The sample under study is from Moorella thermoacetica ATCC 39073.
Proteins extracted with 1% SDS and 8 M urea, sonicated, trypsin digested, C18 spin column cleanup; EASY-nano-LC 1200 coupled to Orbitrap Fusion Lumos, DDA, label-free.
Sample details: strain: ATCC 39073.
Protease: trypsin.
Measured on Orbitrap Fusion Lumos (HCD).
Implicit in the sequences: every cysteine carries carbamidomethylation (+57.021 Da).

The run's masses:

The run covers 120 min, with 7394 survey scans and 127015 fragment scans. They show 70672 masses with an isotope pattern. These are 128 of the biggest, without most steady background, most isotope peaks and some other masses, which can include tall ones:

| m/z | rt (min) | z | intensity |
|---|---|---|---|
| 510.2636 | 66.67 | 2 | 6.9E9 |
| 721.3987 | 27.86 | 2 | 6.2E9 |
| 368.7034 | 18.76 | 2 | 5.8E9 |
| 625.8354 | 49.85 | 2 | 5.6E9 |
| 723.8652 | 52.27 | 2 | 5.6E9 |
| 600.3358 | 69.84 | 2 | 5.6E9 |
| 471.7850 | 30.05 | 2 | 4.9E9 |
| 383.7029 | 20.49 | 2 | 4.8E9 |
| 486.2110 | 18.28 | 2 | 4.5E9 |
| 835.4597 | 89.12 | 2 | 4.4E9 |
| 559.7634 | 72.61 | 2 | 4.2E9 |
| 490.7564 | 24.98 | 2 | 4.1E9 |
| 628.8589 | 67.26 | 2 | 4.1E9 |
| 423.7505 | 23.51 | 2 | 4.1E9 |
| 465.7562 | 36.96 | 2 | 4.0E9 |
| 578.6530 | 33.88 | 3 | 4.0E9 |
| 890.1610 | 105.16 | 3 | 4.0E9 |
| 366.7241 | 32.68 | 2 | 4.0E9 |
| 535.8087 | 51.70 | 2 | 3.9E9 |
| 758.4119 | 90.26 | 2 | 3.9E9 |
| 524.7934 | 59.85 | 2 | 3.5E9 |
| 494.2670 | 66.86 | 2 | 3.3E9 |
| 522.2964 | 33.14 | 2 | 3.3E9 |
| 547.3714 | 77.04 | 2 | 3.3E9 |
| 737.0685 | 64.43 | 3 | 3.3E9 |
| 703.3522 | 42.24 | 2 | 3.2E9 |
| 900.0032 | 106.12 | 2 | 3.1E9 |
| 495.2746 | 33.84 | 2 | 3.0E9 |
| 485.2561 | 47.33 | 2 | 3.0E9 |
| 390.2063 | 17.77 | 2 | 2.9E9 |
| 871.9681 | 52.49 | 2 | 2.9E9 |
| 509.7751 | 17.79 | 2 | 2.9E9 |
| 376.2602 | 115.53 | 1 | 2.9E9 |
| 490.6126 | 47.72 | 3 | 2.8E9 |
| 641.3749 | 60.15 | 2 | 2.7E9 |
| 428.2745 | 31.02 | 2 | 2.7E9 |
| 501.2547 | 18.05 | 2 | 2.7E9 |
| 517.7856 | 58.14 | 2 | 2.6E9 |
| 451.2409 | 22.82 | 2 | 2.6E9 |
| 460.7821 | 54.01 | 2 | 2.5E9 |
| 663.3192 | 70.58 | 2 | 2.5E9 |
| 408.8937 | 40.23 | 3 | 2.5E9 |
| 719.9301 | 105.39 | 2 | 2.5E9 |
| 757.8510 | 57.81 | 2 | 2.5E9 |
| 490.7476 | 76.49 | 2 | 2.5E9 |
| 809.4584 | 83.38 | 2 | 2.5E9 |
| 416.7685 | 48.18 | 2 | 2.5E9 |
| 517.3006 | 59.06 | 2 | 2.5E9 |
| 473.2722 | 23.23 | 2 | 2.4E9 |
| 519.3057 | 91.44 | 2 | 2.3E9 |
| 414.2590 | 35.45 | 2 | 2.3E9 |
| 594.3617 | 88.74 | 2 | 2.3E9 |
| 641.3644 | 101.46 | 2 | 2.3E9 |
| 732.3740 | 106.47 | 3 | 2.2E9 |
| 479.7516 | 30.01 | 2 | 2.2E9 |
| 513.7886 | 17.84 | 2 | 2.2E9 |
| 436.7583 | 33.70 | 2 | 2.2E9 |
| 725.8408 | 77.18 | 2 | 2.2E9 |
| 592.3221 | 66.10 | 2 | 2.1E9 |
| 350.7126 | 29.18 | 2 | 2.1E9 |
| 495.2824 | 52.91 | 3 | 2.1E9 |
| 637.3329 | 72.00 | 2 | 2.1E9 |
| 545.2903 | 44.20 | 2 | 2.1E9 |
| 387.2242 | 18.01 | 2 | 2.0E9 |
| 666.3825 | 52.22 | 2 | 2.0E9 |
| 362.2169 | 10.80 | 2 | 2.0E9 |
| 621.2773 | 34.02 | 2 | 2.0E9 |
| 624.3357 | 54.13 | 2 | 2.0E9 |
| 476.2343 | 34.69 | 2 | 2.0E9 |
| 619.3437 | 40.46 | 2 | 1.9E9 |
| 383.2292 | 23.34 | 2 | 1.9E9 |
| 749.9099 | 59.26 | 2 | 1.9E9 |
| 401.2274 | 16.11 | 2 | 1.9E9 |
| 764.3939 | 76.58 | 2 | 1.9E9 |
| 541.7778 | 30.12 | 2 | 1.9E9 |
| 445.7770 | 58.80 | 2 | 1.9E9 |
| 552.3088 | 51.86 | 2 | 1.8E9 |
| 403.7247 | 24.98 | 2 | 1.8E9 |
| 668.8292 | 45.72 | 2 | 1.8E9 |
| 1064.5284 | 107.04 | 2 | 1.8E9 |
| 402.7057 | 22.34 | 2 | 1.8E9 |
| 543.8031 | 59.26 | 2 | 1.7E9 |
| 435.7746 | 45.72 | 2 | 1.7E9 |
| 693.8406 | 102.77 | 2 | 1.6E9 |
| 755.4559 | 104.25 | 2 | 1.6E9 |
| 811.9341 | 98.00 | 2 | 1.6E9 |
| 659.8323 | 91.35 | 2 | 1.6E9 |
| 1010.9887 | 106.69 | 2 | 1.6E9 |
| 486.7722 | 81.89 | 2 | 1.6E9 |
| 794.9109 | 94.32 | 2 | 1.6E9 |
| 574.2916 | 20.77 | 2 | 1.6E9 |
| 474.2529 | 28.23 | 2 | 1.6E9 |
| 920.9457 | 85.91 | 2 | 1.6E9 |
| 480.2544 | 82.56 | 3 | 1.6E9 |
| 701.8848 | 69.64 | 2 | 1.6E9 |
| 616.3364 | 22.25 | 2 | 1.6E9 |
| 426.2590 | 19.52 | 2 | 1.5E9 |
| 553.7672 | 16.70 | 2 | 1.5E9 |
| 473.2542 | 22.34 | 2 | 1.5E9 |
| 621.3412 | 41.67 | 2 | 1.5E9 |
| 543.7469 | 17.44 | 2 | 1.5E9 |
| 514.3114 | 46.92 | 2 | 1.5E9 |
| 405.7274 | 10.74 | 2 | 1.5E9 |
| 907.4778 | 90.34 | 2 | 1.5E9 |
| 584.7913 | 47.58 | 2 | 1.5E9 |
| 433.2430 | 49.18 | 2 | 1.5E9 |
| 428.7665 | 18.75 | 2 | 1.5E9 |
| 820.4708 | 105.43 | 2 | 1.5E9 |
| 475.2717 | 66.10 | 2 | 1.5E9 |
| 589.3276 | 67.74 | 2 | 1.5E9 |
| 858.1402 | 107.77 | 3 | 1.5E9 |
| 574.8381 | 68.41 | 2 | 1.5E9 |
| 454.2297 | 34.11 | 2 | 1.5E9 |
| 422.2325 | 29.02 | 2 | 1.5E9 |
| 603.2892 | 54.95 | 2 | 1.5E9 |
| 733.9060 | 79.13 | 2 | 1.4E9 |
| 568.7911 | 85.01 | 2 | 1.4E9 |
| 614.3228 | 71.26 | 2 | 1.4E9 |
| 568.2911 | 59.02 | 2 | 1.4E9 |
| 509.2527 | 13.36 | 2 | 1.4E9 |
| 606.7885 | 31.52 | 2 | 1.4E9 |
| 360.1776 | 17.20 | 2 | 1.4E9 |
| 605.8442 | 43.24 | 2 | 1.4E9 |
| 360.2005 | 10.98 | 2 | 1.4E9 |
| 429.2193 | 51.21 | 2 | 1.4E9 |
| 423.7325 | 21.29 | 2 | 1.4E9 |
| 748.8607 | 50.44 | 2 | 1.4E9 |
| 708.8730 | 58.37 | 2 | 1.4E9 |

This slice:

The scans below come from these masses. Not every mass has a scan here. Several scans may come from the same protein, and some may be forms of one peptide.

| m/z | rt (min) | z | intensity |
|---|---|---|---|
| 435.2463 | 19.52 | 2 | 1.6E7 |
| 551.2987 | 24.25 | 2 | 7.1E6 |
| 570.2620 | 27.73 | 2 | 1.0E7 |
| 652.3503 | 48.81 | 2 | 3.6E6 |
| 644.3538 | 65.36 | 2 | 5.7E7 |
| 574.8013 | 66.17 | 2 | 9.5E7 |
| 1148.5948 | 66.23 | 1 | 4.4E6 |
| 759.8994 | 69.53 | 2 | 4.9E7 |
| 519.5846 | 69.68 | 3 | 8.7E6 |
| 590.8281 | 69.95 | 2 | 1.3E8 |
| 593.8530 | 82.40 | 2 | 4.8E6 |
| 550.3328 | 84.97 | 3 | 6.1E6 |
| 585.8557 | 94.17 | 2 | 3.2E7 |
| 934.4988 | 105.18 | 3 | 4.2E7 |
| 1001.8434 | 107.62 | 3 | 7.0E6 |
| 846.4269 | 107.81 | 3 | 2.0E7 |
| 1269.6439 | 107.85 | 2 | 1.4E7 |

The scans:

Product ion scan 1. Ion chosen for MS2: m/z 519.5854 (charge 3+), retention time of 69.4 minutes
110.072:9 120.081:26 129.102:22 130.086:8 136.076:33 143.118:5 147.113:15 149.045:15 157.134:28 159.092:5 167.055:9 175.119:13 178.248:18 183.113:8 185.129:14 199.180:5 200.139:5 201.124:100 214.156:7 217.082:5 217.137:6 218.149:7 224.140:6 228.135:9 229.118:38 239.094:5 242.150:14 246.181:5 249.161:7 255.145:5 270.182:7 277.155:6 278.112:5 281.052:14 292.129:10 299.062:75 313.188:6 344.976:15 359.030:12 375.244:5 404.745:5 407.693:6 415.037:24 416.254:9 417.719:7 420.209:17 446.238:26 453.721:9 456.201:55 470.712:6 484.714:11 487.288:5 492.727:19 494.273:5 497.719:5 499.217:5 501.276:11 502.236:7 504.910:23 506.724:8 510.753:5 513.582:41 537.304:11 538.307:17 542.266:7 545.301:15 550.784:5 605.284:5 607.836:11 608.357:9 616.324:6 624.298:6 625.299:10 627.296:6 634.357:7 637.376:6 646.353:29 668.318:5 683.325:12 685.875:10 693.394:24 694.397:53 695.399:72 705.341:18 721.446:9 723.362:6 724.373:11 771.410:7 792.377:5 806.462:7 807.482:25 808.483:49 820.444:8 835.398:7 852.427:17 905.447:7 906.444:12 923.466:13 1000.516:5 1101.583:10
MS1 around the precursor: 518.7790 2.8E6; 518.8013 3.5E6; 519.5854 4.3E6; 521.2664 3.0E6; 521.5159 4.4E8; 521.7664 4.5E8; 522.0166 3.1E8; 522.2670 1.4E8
Putative peptide: FGVNIIGGDTVSSPR with a calcium ion in place of two protons (+37.947 Da); the site is not settled
Conf.: 40%
Assignments: 175.119 = y_1, 446.238 = y_4, 545.301 = y_5, 646.353 = y_6, 627.296 = y_12^2, 705.341 = y_14^2, 255.145 = y_2-17, 668.318 = y_13-17^2, 513.582 = precursor-18^3, 120.081 = F immonium

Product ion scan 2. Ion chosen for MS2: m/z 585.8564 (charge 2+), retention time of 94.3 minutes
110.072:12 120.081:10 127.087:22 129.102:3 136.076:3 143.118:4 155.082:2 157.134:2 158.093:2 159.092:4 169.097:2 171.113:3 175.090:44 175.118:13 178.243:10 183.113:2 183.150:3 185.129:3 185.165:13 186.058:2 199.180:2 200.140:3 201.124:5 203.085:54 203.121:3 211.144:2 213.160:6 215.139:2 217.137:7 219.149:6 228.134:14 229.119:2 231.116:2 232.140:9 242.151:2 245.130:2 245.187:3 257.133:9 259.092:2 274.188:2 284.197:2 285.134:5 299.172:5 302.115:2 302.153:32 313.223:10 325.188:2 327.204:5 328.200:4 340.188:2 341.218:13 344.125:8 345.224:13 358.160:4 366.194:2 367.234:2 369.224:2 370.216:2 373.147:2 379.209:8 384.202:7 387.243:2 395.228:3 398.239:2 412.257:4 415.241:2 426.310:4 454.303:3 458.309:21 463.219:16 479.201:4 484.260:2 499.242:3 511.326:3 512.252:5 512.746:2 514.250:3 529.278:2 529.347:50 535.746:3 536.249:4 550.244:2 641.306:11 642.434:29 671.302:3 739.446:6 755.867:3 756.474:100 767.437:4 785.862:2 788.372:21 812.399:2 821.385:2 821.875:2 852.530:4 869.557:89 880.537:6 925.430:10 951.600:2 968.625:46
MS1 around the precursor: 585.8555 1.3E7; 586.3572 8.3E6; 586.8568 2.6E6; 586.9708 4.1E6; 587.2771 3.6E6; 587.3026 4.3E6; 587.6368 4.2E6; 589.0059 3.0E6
Putative peptide: AMVINLAILGR
Conf.: 99%
Assignments: 175.118 = y_1, 232.140 = y_2, 345.224 = y_3, 458.309 = y_4, 529.347 = y_5, 642.434 = y_6, 756.474 = y_7, 869.557 = y_8, 968.625 = y_9, 203.085 = b_2, 302.153 = b_3, 415.241 = b_4, 529.278 = b_5, 158.093 = y_1-17, 328.200 = y_3-17, 739.446 = y_7-17, 852.530 = y_8-17, 951.600 = y_9-17, 512.252 = b_5-17, 175.090 = a_2, 387.243 = a_4, 143.118 = internal LG-28, 157.134 = internal LA-28, 171.113 = internal LG, 185.129 = internal LA, 185.165 = internal VI-28, 200.140 = internal IN-28, 203.121 = internal MV-28, 213.160 = internal VI, 228.134 = internal IN, 231.116 = internal MV, 284.197 = internal ILG, 299.172 = internal NLA, 327.204 = internal VIN, 341.218 = internal INL, 412.257 = internal INLA

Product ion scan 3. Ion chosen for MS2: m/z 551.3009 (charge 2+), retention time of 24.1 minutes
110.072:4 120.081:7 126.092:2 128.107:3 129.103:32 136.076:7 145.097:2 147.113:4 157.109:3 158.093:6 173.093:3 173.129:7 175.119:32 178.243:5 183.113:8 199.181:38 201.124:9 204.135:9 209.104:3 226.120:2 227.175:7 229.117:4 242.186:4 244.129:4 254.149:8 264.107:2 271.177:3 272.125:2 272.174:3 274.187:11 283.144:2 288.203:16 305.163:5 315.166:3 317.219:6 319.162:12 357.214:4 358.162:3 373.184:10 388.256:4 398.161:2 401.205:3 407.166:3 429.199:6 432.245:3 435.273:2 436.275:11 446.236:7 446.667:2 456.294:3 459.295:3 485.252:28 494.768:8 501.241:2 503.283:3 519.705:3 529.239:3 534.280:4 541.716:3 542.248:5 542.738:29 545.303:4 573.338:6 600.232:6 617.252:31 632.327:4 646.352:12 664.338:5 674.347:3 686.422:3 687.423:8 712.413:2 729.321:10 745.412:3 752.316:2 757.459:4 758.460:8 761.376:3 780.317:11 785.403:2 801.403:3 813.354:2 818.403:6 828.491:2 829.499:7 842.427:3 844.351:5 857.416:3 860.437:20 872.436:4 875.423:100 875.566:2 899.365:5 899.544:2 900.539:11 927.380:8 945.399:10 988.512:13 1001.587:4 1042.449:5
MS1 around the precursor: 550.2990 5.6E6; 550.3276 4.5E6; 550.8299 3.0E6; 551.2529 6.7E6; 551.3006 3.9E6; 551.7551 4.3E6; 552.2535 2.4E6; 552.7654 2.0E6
Putative peptide: IIGGDTVSSPR
Conf.: 99%
Assignments: 175.119 = y_1, 272.174 = y_2, 446.236 = y_4, 545.303 = y_5, 646.352 = y_6, 761.376 = y_7, 818.403 = y_8, 875.423 = y_9, 988.512 = y_10, 227.175 = b_2, 157.109 = y_1-18, 158.093 = y_1-17, 315.166 = y_6-17^2, 857.416 = y_9-18, 199.181 = a_2, 272.125 = internal SSP

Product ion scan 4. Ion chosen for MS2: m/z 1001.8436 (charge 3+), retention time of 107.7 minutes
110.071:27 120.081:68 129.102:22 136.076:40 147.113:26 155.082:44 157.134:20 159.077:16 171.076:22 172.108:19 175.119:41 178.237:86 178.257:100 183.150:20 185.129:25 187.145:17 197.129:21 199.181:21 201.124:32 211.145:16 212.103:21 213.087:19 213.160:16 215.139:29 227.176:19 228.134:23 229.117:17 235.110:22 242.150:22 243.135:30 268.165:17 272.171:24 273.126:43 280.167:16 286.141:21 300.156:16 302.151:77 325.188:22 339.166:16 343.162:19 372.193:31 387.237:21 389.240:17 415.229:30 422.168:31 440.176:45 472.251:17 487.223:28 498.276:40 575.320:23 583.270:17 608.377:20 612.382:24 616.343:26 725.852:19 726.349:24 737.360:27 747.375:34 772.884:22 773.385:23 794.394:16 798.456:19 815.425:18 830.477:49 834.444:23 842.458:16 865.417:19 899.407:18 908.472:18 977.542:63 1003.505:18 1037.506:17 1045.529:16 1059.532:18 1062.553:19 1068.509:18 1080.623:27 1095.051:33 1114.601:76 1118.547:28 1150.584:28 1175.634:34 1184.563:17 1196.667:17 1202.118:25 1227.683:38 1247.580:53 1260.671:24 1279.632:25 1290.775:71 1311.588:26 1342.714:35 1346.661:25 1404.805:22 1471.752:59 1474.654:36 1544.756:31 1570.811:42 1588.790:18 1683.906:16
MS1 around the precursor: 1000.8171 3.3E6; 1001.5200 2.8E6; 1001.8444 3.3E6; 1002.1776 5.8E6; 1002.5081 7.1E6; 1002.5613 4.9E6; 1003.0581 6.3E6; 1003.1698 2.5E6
Putative peptide: GEPGFLTLASTDMLVEDIHFTLATATPR
Conf.: 99%
Assignments: 175.119 = y_1, 272.171 = y_2, 616.343 = y_6, 830.477 = y_8, 977.542 = y_9, 1114.601 = y_10, 1227.683 = y_11, 1342.714 = y_12, 1471.752 = y_13, 1570.811 = y_14, 1683.906 = y_15, 842.458 = y_15^2, 1059.532 = y_19^2, 1095.051 = y_20^2, 1202.118 = y_22^2, 815.425 = b_8, 159.077 = a_2, 302.151 = internal PGF, 110.071 = H immonium, 120.081 = F immonium

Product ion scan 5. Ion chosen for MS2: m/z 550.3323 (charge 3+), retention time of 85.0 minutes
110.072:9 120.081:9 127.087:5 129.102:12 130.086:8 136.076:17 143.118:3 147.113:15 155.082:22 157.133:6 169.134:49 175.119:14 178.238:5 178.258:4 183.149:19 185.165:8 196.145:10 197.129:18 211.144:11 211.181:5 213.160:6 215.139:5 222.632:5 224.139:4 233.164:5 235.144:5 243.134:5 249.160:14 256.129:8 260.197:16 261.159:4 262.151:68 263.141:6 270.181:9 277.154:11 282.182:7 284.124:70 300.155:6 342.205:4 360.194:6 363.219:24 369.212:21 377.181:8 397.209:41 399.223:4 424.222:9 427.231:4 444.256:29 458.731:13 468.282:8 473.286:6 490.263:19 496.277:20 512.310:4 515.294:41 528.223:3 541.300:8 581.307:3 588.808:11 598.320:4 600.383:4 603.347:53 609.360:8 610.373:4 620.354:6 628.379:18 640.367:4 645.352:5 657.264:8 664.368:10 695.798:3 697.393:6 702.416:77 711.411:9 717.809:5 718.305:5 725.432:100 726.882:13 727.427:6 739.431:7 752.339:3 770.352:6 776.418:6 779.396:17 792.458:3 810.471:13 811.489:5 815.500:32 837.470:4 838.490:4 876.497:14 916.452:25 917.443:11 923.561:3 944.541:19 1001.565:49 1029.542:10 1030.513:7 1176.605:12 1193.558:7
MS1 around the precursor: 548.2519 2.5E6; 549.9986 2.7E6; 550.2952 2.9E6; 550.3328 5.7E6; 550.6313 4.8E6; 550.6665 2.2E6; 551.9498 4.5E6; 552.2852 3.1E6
Putative peptide: VGIVLEAGAIPIAPATR isolated at M+1
Conf.: 99%
Assignments: 175.119 = y_1, 444.256 = y_4, 222.632 = y_4^2, 515.294 = y_5, 628.379 = y_6, 725.432 = y_7, 363.219 = y_7^2, 640.367 = y_13^2, 270.181 = b_3, 739.431 = b_8, 810.471 = b_9, 923.561 = b_10, 427.231 = y_4-17, 610.373 = y_6-18, 792.458 = b_9-18, 129.102 = a_2, 282.182 = internal AIP, 342.205 = internal VLE

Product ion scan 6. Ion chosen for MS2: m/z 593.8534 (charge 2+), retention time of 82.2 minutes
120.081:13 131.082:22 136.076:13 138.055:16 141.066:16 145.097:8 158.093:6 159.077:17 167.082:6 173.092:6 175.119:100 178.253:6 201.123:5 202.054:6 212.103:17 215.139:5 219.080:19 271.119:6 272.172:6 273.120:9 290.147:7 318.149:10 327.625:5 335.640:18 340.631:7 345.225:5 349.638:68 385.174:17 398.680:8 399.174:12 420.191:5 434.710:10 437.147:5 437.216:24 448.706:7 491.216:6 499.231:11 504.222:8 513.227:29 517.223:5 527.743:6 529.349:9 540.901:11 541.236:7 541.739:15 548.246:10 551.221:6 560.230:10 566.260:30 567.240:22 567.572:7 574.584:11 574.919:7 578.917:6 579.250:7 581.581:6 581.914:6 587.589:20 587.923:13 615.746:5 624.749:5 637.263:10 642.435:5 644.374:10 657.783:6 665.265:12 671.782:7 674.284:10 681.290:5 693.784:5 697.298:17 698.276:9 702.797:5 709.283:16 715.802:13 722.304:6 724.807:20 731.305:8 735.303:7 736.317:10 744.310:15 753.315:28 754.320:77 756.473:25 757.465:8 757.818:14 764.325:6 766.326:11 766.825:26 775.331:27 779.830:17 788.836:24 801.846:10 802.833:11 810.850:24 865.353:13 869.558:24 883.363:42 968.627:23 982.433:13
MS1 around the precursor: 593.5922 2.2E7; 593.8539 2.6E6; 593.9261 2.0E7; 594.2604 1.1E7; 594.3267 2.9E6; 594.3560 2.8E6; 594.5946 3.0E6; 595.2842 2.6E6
Compared with scan 2, this peptide measures about 15.99 Da heavier. The peaks in common include that scan's y_1, y_3, y_5, y_6, y_7, y_8 and y_9. Moved by the same mass: scan 2's b_2 to 219.080, b_3 to 318.149.
Putative peptide: AM[Oxidation]VINLAILGR
Conf.: 99%
Assignments: 175.119 = y_1, 345.225 = y_3, 529.349 = y_5, 642.435 = y_6, 756.473 = y_7, 869.558 = y_8, 968.627 = y_9, 219.080 = b_2, 318.149 = b_3, 158.093 = y_1-17

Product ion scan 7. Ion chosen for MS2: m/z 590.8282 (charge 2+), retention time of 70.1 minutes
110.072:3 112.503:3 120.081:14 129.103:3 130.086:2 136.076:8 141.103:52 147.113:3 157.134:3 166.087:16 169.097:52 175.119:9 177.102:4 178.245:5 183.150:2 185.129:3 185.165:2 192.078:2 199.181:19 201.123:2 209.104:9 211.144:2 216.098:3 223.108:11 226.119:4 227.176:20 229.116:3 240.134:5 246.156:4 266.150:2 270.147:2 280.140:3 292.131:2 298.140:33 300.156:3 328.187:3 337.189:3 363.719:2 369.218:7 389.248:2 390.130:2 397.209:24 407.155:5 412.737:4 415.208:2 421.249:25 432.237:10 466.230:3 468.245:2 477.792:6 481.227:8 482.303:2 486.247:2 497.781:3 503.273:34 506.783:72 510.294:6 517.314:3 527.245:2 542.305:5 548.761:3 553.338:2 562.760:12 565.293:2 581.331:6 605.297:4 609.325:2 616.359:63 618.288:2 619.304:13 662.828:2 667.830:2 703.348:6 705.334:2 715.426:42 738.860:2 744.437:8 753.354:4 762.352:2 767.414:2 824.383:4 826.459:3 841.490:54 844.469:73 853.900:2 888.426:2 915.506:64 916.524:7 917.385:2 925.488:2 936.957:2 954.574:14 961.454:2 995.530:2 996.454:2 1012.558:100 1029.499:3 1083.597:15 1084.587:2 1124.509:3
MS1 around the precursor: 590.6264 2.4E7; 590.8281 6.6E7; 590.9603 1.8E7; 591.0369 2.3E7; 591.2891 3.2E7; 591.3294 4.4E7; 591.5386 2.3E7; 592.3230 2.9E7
Putative peptide: PAPAEVIAWAR
Conf.: 99%
Assignments: 175.119 = y_1, 246.156 = y_2, 432.237 = y_3, 503.273 = y_4, 616.359 = y_5, 715.426 = y_6, 844.469 = y_7, 915.506 = y_8, 1012.558 = y_9, 506.783 = y_9^2, 1083.597 = y_10, 542.305 = y_10^2, 169.097 = b_2, 266.150 = b_3, 337.189 = b_4, 466.230 = b_5, 565.293 = b_6, 415.208 = y_3-17, 486.247 = y_4-17, 826.459 = y_7-18, 995.530 = y_9-17, 497.781 = y_9-18^2, 141.103 = a_2, 157.134 = internal IA-28, 185.129 = internal IA, 240.134 = internal APA, 298.140 = internal PAE, 300.156 = internal AEV, 397.209 = internal PAEV, 510.294 = internal PAEVI, 581.331 = internal PAEVIA

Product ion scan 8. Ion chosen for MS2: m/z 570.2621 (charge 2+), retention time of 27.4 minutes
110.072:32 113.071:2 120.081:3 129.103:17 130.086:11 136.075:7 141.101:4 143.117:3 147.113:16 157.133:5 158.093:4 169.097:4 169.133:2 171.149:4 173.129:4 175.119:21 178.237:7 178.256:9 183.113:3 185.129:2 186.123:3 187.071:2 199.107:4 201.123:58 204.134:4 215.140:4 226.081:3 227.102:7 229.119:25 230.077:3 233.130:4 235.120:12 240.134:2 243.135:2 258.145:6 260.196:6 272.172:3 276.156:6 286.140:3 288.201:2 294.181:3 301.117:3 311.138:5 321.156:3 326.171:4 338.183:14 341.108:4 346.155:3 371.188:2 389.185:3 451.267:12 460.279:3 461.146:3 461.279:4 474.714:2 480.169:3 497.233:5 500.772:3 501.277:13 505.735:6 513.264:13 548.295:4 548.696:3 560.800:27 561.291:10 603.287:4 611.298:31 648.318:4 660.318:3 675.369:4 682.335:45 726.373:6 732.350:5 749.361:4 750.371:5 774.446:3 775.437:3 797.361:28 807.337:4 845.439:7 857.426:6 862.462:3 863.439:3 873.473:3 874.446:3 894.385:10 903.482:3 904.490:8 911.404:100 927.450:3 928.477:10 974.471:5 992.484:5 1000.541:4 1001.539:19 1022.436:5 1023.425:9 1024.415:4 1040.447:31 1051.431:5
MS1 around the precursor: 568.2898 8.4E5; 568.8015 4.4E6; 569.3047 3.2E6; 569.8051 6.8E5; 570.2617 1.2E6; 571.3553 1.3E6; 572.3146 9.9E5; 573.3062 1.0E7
Putative peptide: VENDACLYR
Conf.: 99%
Assignments: 175.119 = y_1, 338.183 = y_2, 451.267 = y_3, 611.298 = y_4, 682.335 = y_5, 797.361 = y_6, 911.404 = y_7, 1040.447 = y_8, 229.119 = b_2, 158.093 = y_1-17, 321.156 = y_2-17, 894.385 = y_7-17, 1022.436 = y_8-18, 1023.425 = y_8-17, 201.123 = a_2, 187.071 = internal DA, 230.077 = internal ND, 301.117 = internal NDA, 461.146 = internal NDAC, 136.075 = Y immonium

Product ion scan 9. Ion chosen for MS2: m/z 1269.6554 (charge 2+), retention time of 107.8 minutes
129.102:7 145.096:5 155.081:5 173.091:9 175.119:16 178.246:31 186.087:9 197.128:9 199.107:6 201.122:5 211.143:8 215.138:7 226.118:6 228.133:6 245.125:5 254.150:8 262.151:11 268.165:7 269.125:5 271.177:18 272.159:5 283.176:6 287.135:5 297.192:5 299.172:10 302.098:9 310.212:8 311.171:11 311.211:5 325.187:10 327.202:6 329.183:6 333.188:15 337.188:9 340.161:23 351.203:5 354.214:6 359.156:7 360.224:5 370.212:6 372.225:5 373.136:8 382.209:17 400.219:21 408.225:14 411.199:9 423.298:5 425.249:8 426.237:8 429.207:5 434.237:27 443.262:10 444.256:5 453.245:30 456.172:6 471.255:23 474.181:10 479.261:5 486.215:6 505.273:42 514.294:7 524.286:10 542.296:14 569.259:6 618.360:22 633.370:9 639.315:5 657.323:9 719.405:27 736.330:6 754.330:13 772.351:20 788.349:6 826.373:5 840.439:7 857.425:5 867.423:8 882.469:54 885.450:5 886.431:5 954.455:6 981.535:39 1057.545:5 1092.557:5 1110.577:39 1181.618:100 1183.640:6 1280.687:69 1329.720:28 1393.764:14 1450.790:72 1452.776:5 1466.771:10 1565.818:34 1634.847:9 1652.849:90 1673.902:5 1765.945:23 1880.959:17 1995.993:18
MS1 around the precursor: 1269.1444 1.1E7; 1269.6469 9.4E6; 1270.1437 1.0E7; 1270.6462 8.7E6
Putative peptide: AGGLTAADDISDGLVAEVYTLATASR isolated at M+1
Conf.: 90%
Assignments: 175.119 = y_1, 262.151 = y_2, 333.188 = y_3, 434.237 = y_4, 505.273 = y_5, 618.360 = y_6, 719.405 = y_7, 882.469 = y_8, 981.535 = y_9, 1110.577 = y_10, 1181.618 = y_11, 1280.687 = y_12, 1393.764 = y_13, 1450.790 = y_14, 1565.818 = y_15, 1652.849 = y_16, 1765.945 = y_17, 1880.959 = y_18, 1995.993 = y_19, 186.087 = b_3, 299.172 = b_4, 400.219 = b_5, 471.255 = b_6, 542.296 = b_7, 657.323 = b_8, 772.351 = b_9, 245.125 = y_2-17, 1092.557 = y_10-18, 1634.847 = y_16-18, 382.209 = b_5-18, 453.245 = b_6-18, 524.286 = b_7-18, 639.315 = b_8-18, 754.330 = b_9-18, 867.423 = b_10-18, 954.455 = b_11-18, 271.177 = a_4, 372.225 = a_5, 443.262 = a_6, 145.096 = internal TA-28, 155.081 = internal TA-18, 173.091 = internal TA, 197.128 = internal LT-18, 201.122 = internal IS, 215.138 = internal LT, 228.133 = internal GGL, 254.150 = internal GLT-18, 272.159 = internal GLT, 302.098 = internal ADD, 329.183 = internal GGLT, 359.156 = internal TAAD, 373.136 = internal AADD

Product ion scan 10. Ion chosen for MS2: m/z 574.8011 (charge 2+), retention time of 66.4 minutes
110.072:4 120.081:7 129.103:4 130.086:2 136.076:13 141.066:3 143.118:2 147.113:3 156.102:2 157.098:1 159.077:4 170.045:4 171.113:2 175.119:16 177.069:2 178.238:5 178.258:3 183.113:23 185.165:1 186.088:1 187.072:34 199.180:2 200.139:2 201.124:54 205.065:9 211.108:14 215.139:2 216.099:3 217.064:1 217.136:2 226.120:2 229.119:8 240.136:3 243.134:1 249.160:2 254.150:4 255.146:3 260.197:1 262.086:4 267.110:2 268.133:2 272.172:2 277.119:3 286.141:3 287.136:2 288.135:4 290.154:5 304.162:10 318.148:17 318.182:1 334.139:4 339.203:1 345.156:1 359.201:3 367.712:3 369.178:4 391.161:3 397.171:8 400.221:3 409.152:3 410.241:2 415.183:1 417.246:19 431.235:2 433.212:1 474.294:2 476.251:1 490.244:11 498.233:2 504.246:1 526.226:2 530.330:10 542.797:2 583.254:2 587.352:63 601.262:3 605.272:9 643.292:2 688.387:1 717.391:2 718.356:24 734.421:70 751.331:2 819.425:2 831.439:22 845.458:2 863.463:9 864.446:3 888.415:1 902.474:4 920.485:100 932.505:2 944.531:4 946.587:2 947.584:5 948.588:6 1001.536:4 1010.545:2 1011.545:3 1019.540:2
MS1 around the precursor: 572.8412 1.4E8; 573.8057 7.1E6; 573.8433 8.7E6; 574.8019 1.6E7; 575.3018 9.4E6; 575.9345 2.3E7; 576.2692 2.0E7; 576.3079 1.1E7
Putative peptide: EVGEFGLIER
Conf.: 99%
Assignments: 175.119 = y_1, 304.162 = y_2, 417.246 = y_3, 530.330 = y_4, 587.352 = y_5, 734.421 = y_6, 367.712 = y_6^2, 863.463 = y_7, 920.485 = y_8, 229.119 = b_2, 286.141 = b_3, 415.183 = b_4, 287.136 = y_2-17, 400.221 = y_3-17, 717.391 = y_6-17, 359.201 = y_6-17^2, 845.458 = y_7-18, 902.474 = y_8-18, 1001.536 = y_9-18, 211.108 = b_2-18, 397.171 = b_4-18, 601.262 = b_6-18, 201.124 = a_2, 129.103 = internal VG-28, 143.118 = internal GL-28, 157.098 = internal VG, 159.077 = internal GE-28, 171.113 = internal GL, 187.072 = internal GE, 215.139 = internal IE-28, 243.134 = internal IE, 277.119 = internal EF, 318.182 = internal FGL, 334.139 = internal GEF, 391.161 = internal GEFG, 433.212 = internal VGEF, 120.081 = F immonium

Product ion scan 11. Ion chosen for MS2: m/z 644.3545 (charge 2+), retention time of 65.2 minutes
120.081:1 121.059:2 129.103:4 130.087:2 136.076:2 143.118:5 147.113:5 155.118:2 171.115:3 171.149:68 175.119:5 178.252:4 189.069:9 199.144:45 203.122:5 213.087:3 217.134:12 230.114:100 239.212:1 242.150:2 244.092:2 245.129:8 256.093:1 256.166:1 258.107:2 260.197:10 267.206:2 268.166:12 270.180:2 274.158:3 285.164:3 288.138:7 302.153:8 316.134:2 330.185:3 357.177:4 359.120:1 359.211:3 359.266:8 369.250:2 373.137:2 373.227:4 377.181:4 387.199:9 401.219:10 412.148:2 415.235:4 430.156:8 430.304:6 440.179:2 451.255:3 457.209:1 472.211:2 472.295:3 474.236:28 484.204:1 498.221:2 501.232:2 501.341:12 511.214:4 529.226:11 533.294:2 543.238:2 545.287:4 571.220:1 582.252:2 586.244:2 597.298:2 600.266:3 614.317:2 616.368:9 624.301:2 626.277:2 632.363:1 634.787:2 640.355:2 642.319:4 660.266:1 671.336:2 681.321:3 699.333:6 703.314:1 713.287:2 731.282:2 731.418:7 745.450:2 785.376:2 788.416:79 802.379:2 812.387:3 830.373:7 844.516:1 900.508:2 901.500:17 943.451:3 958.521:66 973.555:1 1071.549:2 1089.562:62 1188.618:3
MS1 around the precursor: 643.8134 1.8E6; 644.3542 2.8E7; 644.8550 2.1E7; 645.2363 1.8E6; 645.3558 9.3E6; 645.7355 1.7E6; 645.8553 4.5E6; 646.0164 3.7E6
Putative peptide: VVMGIGDDAAVLK
Conf.: 99%
Assignments: 147.113 = y_1, 260.197 = y_2, 359.266 = y_3, 430.304 = y_4, 501.341 = y_5, 616.368 = y_6, 788.416 = y_8, 901.500 = y_9, 451.255 = y_9^2, 958.521 = y_10, 1089.562 = y_11, 545.287 = y_11^2, 199.144 = b_2, 330.185 = b_3, 129.103 = y_1-18, 130.087 = y_1-17, 1071.549 = y_11-18, 171.149 = a_2, 143.118 = internal GI-28, 171.115 = internal GI, 189.069 = internal MG, 242.150 = internal AAV, 258.107 = internal DAA, 288.138 = internal VMG, 302.153 = internal MGI, 357.177 = internal DAAV, 359.120 = internal GDDA, 373.137 = internal DDAA, 401.219 = internal VMGI

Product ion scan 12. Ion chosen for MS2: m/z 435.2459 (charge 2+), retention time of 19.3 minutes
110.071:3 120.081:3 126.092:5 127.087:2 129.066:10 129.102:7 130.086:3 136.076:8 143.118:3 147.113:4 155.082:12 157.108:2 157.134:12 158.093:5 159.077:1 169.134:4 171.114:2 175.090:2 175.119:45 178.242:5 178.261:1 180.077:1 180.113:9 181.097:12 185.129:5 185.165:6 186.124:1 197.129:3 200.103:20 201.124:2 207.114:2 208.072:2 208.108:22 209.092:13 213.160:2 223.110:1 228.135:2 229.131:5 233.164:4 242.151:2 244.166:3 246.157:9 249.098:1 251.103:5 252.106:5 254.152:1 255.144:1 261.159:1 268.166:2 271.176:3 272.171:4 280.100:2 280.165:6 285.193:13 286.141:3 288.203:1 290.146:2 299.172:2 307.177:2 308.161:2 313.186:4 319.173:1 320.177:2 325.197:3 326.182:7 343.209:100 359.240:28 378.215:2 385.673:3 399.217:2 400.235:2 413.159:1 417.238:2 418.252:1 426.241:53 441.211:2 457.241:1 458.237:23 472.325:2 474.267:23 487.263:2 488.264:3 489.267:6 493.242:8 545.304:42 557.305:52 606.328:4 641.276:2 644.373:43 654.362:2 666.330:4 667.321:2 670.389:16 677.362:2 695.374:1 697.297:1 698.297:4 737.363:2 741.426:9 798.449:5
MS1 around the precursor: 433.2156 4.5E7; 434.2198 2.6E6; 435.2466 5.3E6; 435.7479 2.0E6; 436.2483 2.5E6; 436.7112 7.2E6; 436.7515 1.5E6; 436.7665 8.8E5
Putative peptide: AGAIVDPAR
Conf.: 99%
Assignments: 175.119 = y_1, 246.157 = y_2, 343.209 = y_3, 458.237 = y_4, 557.305 = y_5, 670.389 = y_6, 741.426 = y_7, 798.449 = y_8, 129.066 = b_2, 200.103 = b_3, 313.186 = b_4, 695.374 = b_8, 157.108 = y_1-18, 158.093 = y_1-17, 229.131 = y_2-17, 325.197 = y_3-18, 326.182 = y_3-17, 441.211 = y_4-17, 606.328 = b_7-18, 677.362 = b_8-18, 285.193 = a_4, 426.241 = precursor-18^2, 157.134 = internal AI-28, 185.129 = internal AI, 185.165 = internal IV-28, 213.160 = internal IV, 242.151 = internal GAI
Likely also present: QPVADIAR, 2+, precursor 435.25. Ions: 359.240 = y_3, 474.267 = y_4, 545.304 = y_5, 644.373 = y_6

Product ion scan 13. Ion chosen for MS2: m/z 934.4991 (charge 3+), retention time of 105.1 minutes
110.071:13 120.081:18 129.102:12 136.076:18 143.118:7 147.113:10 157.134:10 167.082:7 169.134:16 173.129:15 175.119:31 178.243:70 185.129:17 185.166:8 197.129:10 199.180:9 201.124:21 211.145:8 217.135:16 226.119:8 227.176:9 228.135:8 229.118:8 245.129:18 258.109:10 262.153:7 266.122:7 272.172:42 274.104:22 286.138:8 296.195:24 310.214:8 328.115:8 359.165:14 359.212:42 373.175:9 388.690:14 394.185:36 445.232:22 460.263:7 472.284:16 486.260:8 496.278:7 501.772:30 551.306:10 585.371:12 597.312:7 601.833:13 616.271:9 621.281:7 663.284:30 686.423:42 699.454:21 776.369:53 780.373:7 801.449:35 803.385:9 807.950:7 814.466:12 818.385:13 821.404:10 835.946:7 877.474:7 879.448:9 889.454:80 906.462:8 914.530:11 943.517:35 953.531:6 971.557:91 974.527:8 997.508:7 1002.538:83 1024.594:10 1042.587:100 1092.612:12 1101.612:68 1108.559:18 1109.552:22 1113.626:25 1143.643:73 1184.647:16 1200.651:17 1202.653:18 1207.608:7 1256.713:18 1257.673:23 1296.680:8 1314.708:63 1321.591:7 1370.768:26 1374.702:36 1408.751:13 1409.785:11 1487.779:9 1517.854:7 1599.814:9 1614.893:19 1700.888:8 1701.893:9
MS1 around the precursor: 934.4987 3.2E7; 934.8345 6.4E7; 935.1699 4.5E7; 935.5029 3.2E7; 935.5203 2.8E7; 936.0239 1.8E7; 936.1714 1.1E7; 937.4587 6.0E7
Putative peptide: HGAQPGDILLVTGDLGGSAAGLDTLLSPR
Conf.: 99%
Assignments: 175.119 = y_1, 272.172 = y_2, 472.284 = y_4, 585.371 = y_5, 686.423 = y_6, 801.449 = y_7, 914.530 = y_8, 971.557 = y_9, 1042.587 = y_10, 1113.626 = y_11, 1200.651 = y_12, 1257.673 = y_13, 1314.708 = y_14, 1599.814 = y_17, 1700.888 = y_18, 266.122 = b_3, 394.185 = b_4, 663.284 = b_7, 776.369 = b_8, 388.690 = b_8^2, 889.454 = b_9, 445.232 = b_9^2, 1002.538 = b_10, 501.772 = b_10^2, 1101.612 = b_11, 551.306 = b_11^2, 1202.653 = b_12, 601.833 = b_12^2, 1374.702 = b_14, 1487.779 = b_15, 228.135 = y_4-17^2, 953.531 = y_9-18, 1024.594 = y_10-18, 1296.680 = y_14-18, 1409.785 = y_15-18, 1184.647 = b_12-18, 173.129 = internal VT-28, 199.180 = internal IL-28, 201.124 = internal VT, 226.119 = internal QP, 227.176 = internal IL, 229.118 = internal DI, 274.104 = internal TGD, 286.138 = internal GDI, 373.175 = internal VTGD, 496.278 = internal PGDIL, 110.071 = H immonium, 1701.893 = y_18 13C

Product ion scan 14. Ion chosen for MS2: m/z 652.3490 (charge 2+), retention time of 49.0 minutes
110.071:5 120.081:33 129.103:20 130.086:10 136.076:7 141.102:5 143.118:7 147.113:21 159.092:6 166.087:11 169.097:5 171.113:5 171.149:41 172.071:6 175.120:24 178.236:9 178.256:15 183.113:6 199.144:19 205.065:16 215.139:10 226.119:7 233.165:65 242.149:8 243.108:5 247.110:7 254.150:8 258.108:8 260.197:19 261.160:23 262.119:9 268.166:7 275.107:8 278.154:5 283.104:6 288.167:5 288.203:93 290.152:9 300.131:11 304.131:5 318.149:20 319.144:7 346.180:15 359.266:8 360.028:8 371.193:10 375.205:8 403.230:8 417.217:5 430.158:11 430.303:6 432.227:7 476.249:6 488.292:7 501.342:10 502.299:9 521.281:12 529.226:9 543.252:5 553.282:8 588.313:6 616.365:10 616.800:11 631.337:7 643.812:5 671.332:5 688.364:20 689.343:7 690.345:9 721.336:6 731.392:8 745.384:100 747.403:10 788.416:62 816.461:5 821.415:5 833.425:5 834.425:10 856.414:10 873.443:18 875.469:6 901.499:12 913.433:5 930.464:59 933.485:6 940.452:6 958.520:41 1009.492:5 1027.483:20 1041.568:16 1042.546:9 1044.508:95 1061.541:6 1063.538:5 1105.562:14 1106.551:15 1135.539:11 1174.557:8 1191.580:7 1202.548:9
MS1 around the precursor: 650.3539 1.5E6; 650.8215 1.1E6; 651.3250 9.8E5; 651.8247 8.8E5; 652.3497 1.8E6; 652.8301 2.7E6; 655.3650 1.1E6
Compared with scan 11, this peptide measures about 15.99 Da heavier. The peaks in common include that scan's y_2, y_3, y_4, y_5, y_6, y_8, y_9 and y_10. Moved by the same mass, divided by the ion's charge: scan 11's b_3 to 346.180, y_11 to 1105.562, y_11^2 to 553.282.
Putative peptide: VVM[Oxidation]GIGDDAAVLK
Conf.: 99%
Assignments: 147.113 = y_1, 260.197 = y_2, 359.266 = y_3, 430.303 = y_4, 501.342 = y_5, 616.365 = y_6, 731.392 = y_7, 788.416 = y_8, 901.499 = y_9, 958.520 = y_10, 1105.562 = y_11, 553.282 = y_11^2, 199.144 = b_2, 346.180 = b_3, 1044.508 = b_11, 129.103 = y_1-18, 130.086 = y_1-17, 521.281 = y_11-64^2, 171.149 = a_2, 242.149 = internal AAV, 258.108 = internal DAA, 304.131 = internal VM[Oxidation]G, 318.149 = internal M[Oxidation]GI, 417.217 = internal VM[Oxidation]GI
Likely also present: LFNGQGGEVDIR, 2+, precursor 652.83. Ions: 175.120 = y_1, 261.160 = b_2, 288.203 = y_2, 375.205 = b_3, 403.230 = y_3, 432.227 = b_4, 502.299 = y_4, 688.364 = y_6, 745.384 = y_7, 873.443 = y_8, 930.464 = y_9, 1191.580 = y_11

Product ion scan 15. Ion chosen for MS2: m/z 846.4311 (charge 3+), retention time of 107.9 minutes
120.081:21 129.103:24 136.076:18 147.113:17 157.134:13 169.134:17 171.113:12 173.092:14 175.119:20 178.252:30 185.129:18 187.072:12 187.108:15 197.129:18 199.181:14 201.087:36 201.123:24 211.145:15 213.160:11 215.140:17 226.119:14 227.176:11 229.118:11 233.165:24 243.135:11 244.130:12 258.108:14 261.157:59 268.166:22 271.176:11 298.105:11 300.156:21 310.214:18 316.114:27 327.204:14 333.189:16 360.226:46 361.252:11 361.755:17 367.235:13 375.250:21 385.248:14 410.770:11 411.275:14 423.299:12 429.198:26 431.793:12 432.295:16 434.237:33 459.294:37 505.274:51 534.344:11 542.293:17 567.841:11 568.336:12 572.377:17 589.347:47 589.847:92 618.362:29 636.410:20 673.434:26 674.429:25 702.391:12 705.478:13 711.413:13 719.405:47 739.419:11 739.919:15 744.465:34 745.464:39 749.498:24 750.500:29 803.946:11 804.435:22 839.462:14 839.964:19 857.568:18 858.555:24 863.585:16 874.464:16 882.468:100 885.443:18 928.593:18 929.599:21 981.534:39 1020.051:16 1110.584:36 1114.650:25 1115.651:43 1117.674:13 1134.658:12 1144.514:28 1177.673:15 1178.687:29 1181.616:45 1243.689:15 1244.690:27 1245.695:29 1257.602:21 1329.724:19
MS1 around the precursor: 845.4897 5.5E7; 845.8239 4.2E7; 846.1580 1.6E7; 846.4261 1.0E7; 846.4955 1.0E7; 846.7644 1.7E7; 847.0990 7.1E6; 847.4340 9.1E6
Putative peptide: AGGLTAADDISDGLVAEVYTLATASR
Conf.: 99%
Assignments: 175.119 = y_1, 333.189 = y_3, 434.237 = y_4, 505.274 = y_5, 618.362 = y_6, 719.405 = y_7, 882.468 = y_8, 981.534 = y_9, 1110.584 = y_10, 1181.616 = y_11, 542.293 = b_7, 1144.514 = b_13, 1257.602 = b_14, 874.464 = y_17-18^2, 226.119 = internal TAA-18, 244.130 = internal TAA, 258.108 = internal AAD, 300.156 = internal VAE, 136.076 = Y immonium

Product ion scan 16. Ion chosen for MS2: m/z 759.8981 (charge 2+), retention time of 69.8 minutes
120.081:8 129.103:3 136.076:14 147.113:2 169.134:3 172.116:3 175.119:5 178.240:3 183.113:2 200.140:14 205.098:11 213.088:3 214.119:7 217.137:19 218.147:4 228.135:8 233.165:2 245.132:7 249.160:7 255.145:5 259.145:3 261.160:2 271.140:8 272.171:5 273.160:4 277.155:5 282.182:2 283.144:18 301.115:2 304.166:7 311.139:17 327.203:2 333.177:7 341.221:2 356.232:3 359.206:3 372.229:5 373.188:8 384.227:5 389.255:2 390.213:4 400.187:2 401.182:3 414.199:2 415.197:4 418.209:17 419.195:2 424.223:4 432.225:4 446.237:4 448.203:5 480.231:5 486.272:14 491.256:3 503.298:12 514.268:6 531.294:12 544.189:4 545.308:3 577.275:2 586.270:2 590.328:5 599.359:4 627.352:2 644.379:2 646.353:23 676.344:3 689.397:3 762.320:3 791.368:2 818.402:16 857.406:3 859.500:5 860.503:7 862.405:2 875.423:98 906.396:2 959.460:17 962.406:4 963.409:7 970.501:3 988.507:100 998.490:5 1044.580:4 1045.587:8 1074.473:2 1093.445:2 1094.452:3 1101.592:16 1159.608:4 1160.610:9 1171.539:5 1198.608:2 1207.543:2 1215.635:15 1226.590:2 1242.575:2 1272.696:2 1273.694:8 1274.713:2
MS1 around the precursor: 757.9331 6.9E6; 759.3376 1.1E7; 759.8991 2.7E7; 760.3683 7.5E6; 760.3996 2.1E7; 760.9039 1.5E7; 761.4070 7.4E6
Relative to scan 3, the neutral mass is about 417.19 Da heavier. Recurring here: scan 3's y_1, y_2, y_4, y_5, y_6, y_8, y_9 and y_10. Moved by the same mass: that scan's b_2 to 644.379 (b_6 here).
Putative peptide: FGVNIIGGDTVSSPR
Conf.: 99%
Assignments: 175.119 = y_1, 272.171 = y_2, 359.206 = y_3, 446.237 = y_4, 545.308 = y_5, 646.353 = y_6, 818.402 = y_8, 875.423 = y_9, 988.507 = y_10, 1101.592 = y_11, 1215.635 = y_12, 205.098 = b_2, 304.166 = b_3, 418.209 = b_4, 531.294 = b_5, 644.379 = b_6, 255.145 = y_2-17, 857.406 = y_9-18, 970.501 = y_10-18, 1198.608 = y_12-17, 401.182 = b_4-17, 514.268 = b_5-17, 627.352 = b_6-17, 503.298 = a_5, 200.140 = internal NI-28, 214.119 = internal VN, 228.135 = internal NI, 271.140 = internal GVN, 327.203 = internal VNI, 341.221 = internal NII, 384.227 = internal GVNI, 120.081 = F immonium
Likely also present: MILDGQVAVVTGASR, 2+, precursor 758.91. Ions: 245.132 = b_2, 390.213 = y_4, 491.256 = y_5, 590.328 = y_6, 689.397 = y_7, 859.500 = y_9, 1044.580 = y_11, 1159.608 = y_12, 1272.696 = y_13

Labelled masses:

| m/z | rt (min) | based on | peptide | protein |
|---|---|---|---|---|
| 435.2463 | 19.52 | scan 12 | AGAIVDPAR | thiL |
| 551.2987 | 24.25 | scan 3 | IIGGDTVSSPR | thiL |
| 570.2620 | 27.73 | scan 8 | VENDACLYR | thiL |
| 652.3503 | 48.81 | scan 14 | VVM[Oxidation]GIGDDAAVLK | thiL |
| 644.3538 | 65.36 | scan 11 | VVMGIGDDAAVLK | thiL |
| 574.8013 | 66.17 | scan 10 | EVGEFGLIER | thiL |
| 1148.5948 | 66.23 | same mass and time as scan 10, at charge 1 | EVGEFGLIER | thiL |
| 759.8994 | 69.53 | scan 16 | FGVNIIGGDTVSSPR | thiL |
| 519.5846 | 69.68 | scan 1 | FGVNIIGGDTVSSPR plus a calcium ion in place of two protons (+37.947 Da), site not determined (only a guess) | thiL, if the peptide is right |
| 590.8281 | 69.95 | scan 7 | PAPAEVIAWAR | thiL |
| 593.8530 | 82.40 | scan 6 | AM[Oxidation]VINLAILGR | thiL |
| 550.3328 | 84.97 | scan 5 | VGIVLEAGAIPIAPATR isolated at M+1 | thiL |
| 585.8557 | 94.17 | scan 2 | AMVINLAILGR | thiL |
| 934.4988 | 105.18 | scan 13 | HGAQPGDILLVTGDLGGSAAGLDTLLSPR | thiL |
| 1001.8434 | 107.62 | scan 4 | GEPGFLTLASTDMLVEDIHFTLATATPR | thiL |
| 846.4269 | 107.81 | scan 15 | AGGLTAADDISDGLVAEVYTLATASR | thiL |
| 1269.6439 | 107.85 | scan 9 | AGGLTAADDISDGLVAEVYTLATASR isolated at M+1 | thiL |

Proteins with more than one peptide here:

- Scans 2, 3, 4, 5, 6, 7, 8, 9, 10, 11, 12, 13, 14, 15 and 16: 12 peptides of Thiamine-monophosphate kinase (thiL, Q2RJB8). These scans cover residues 5-14, 17-66, 119-193 and 212-254 of its 337 residues. Scan 1 may belong here too.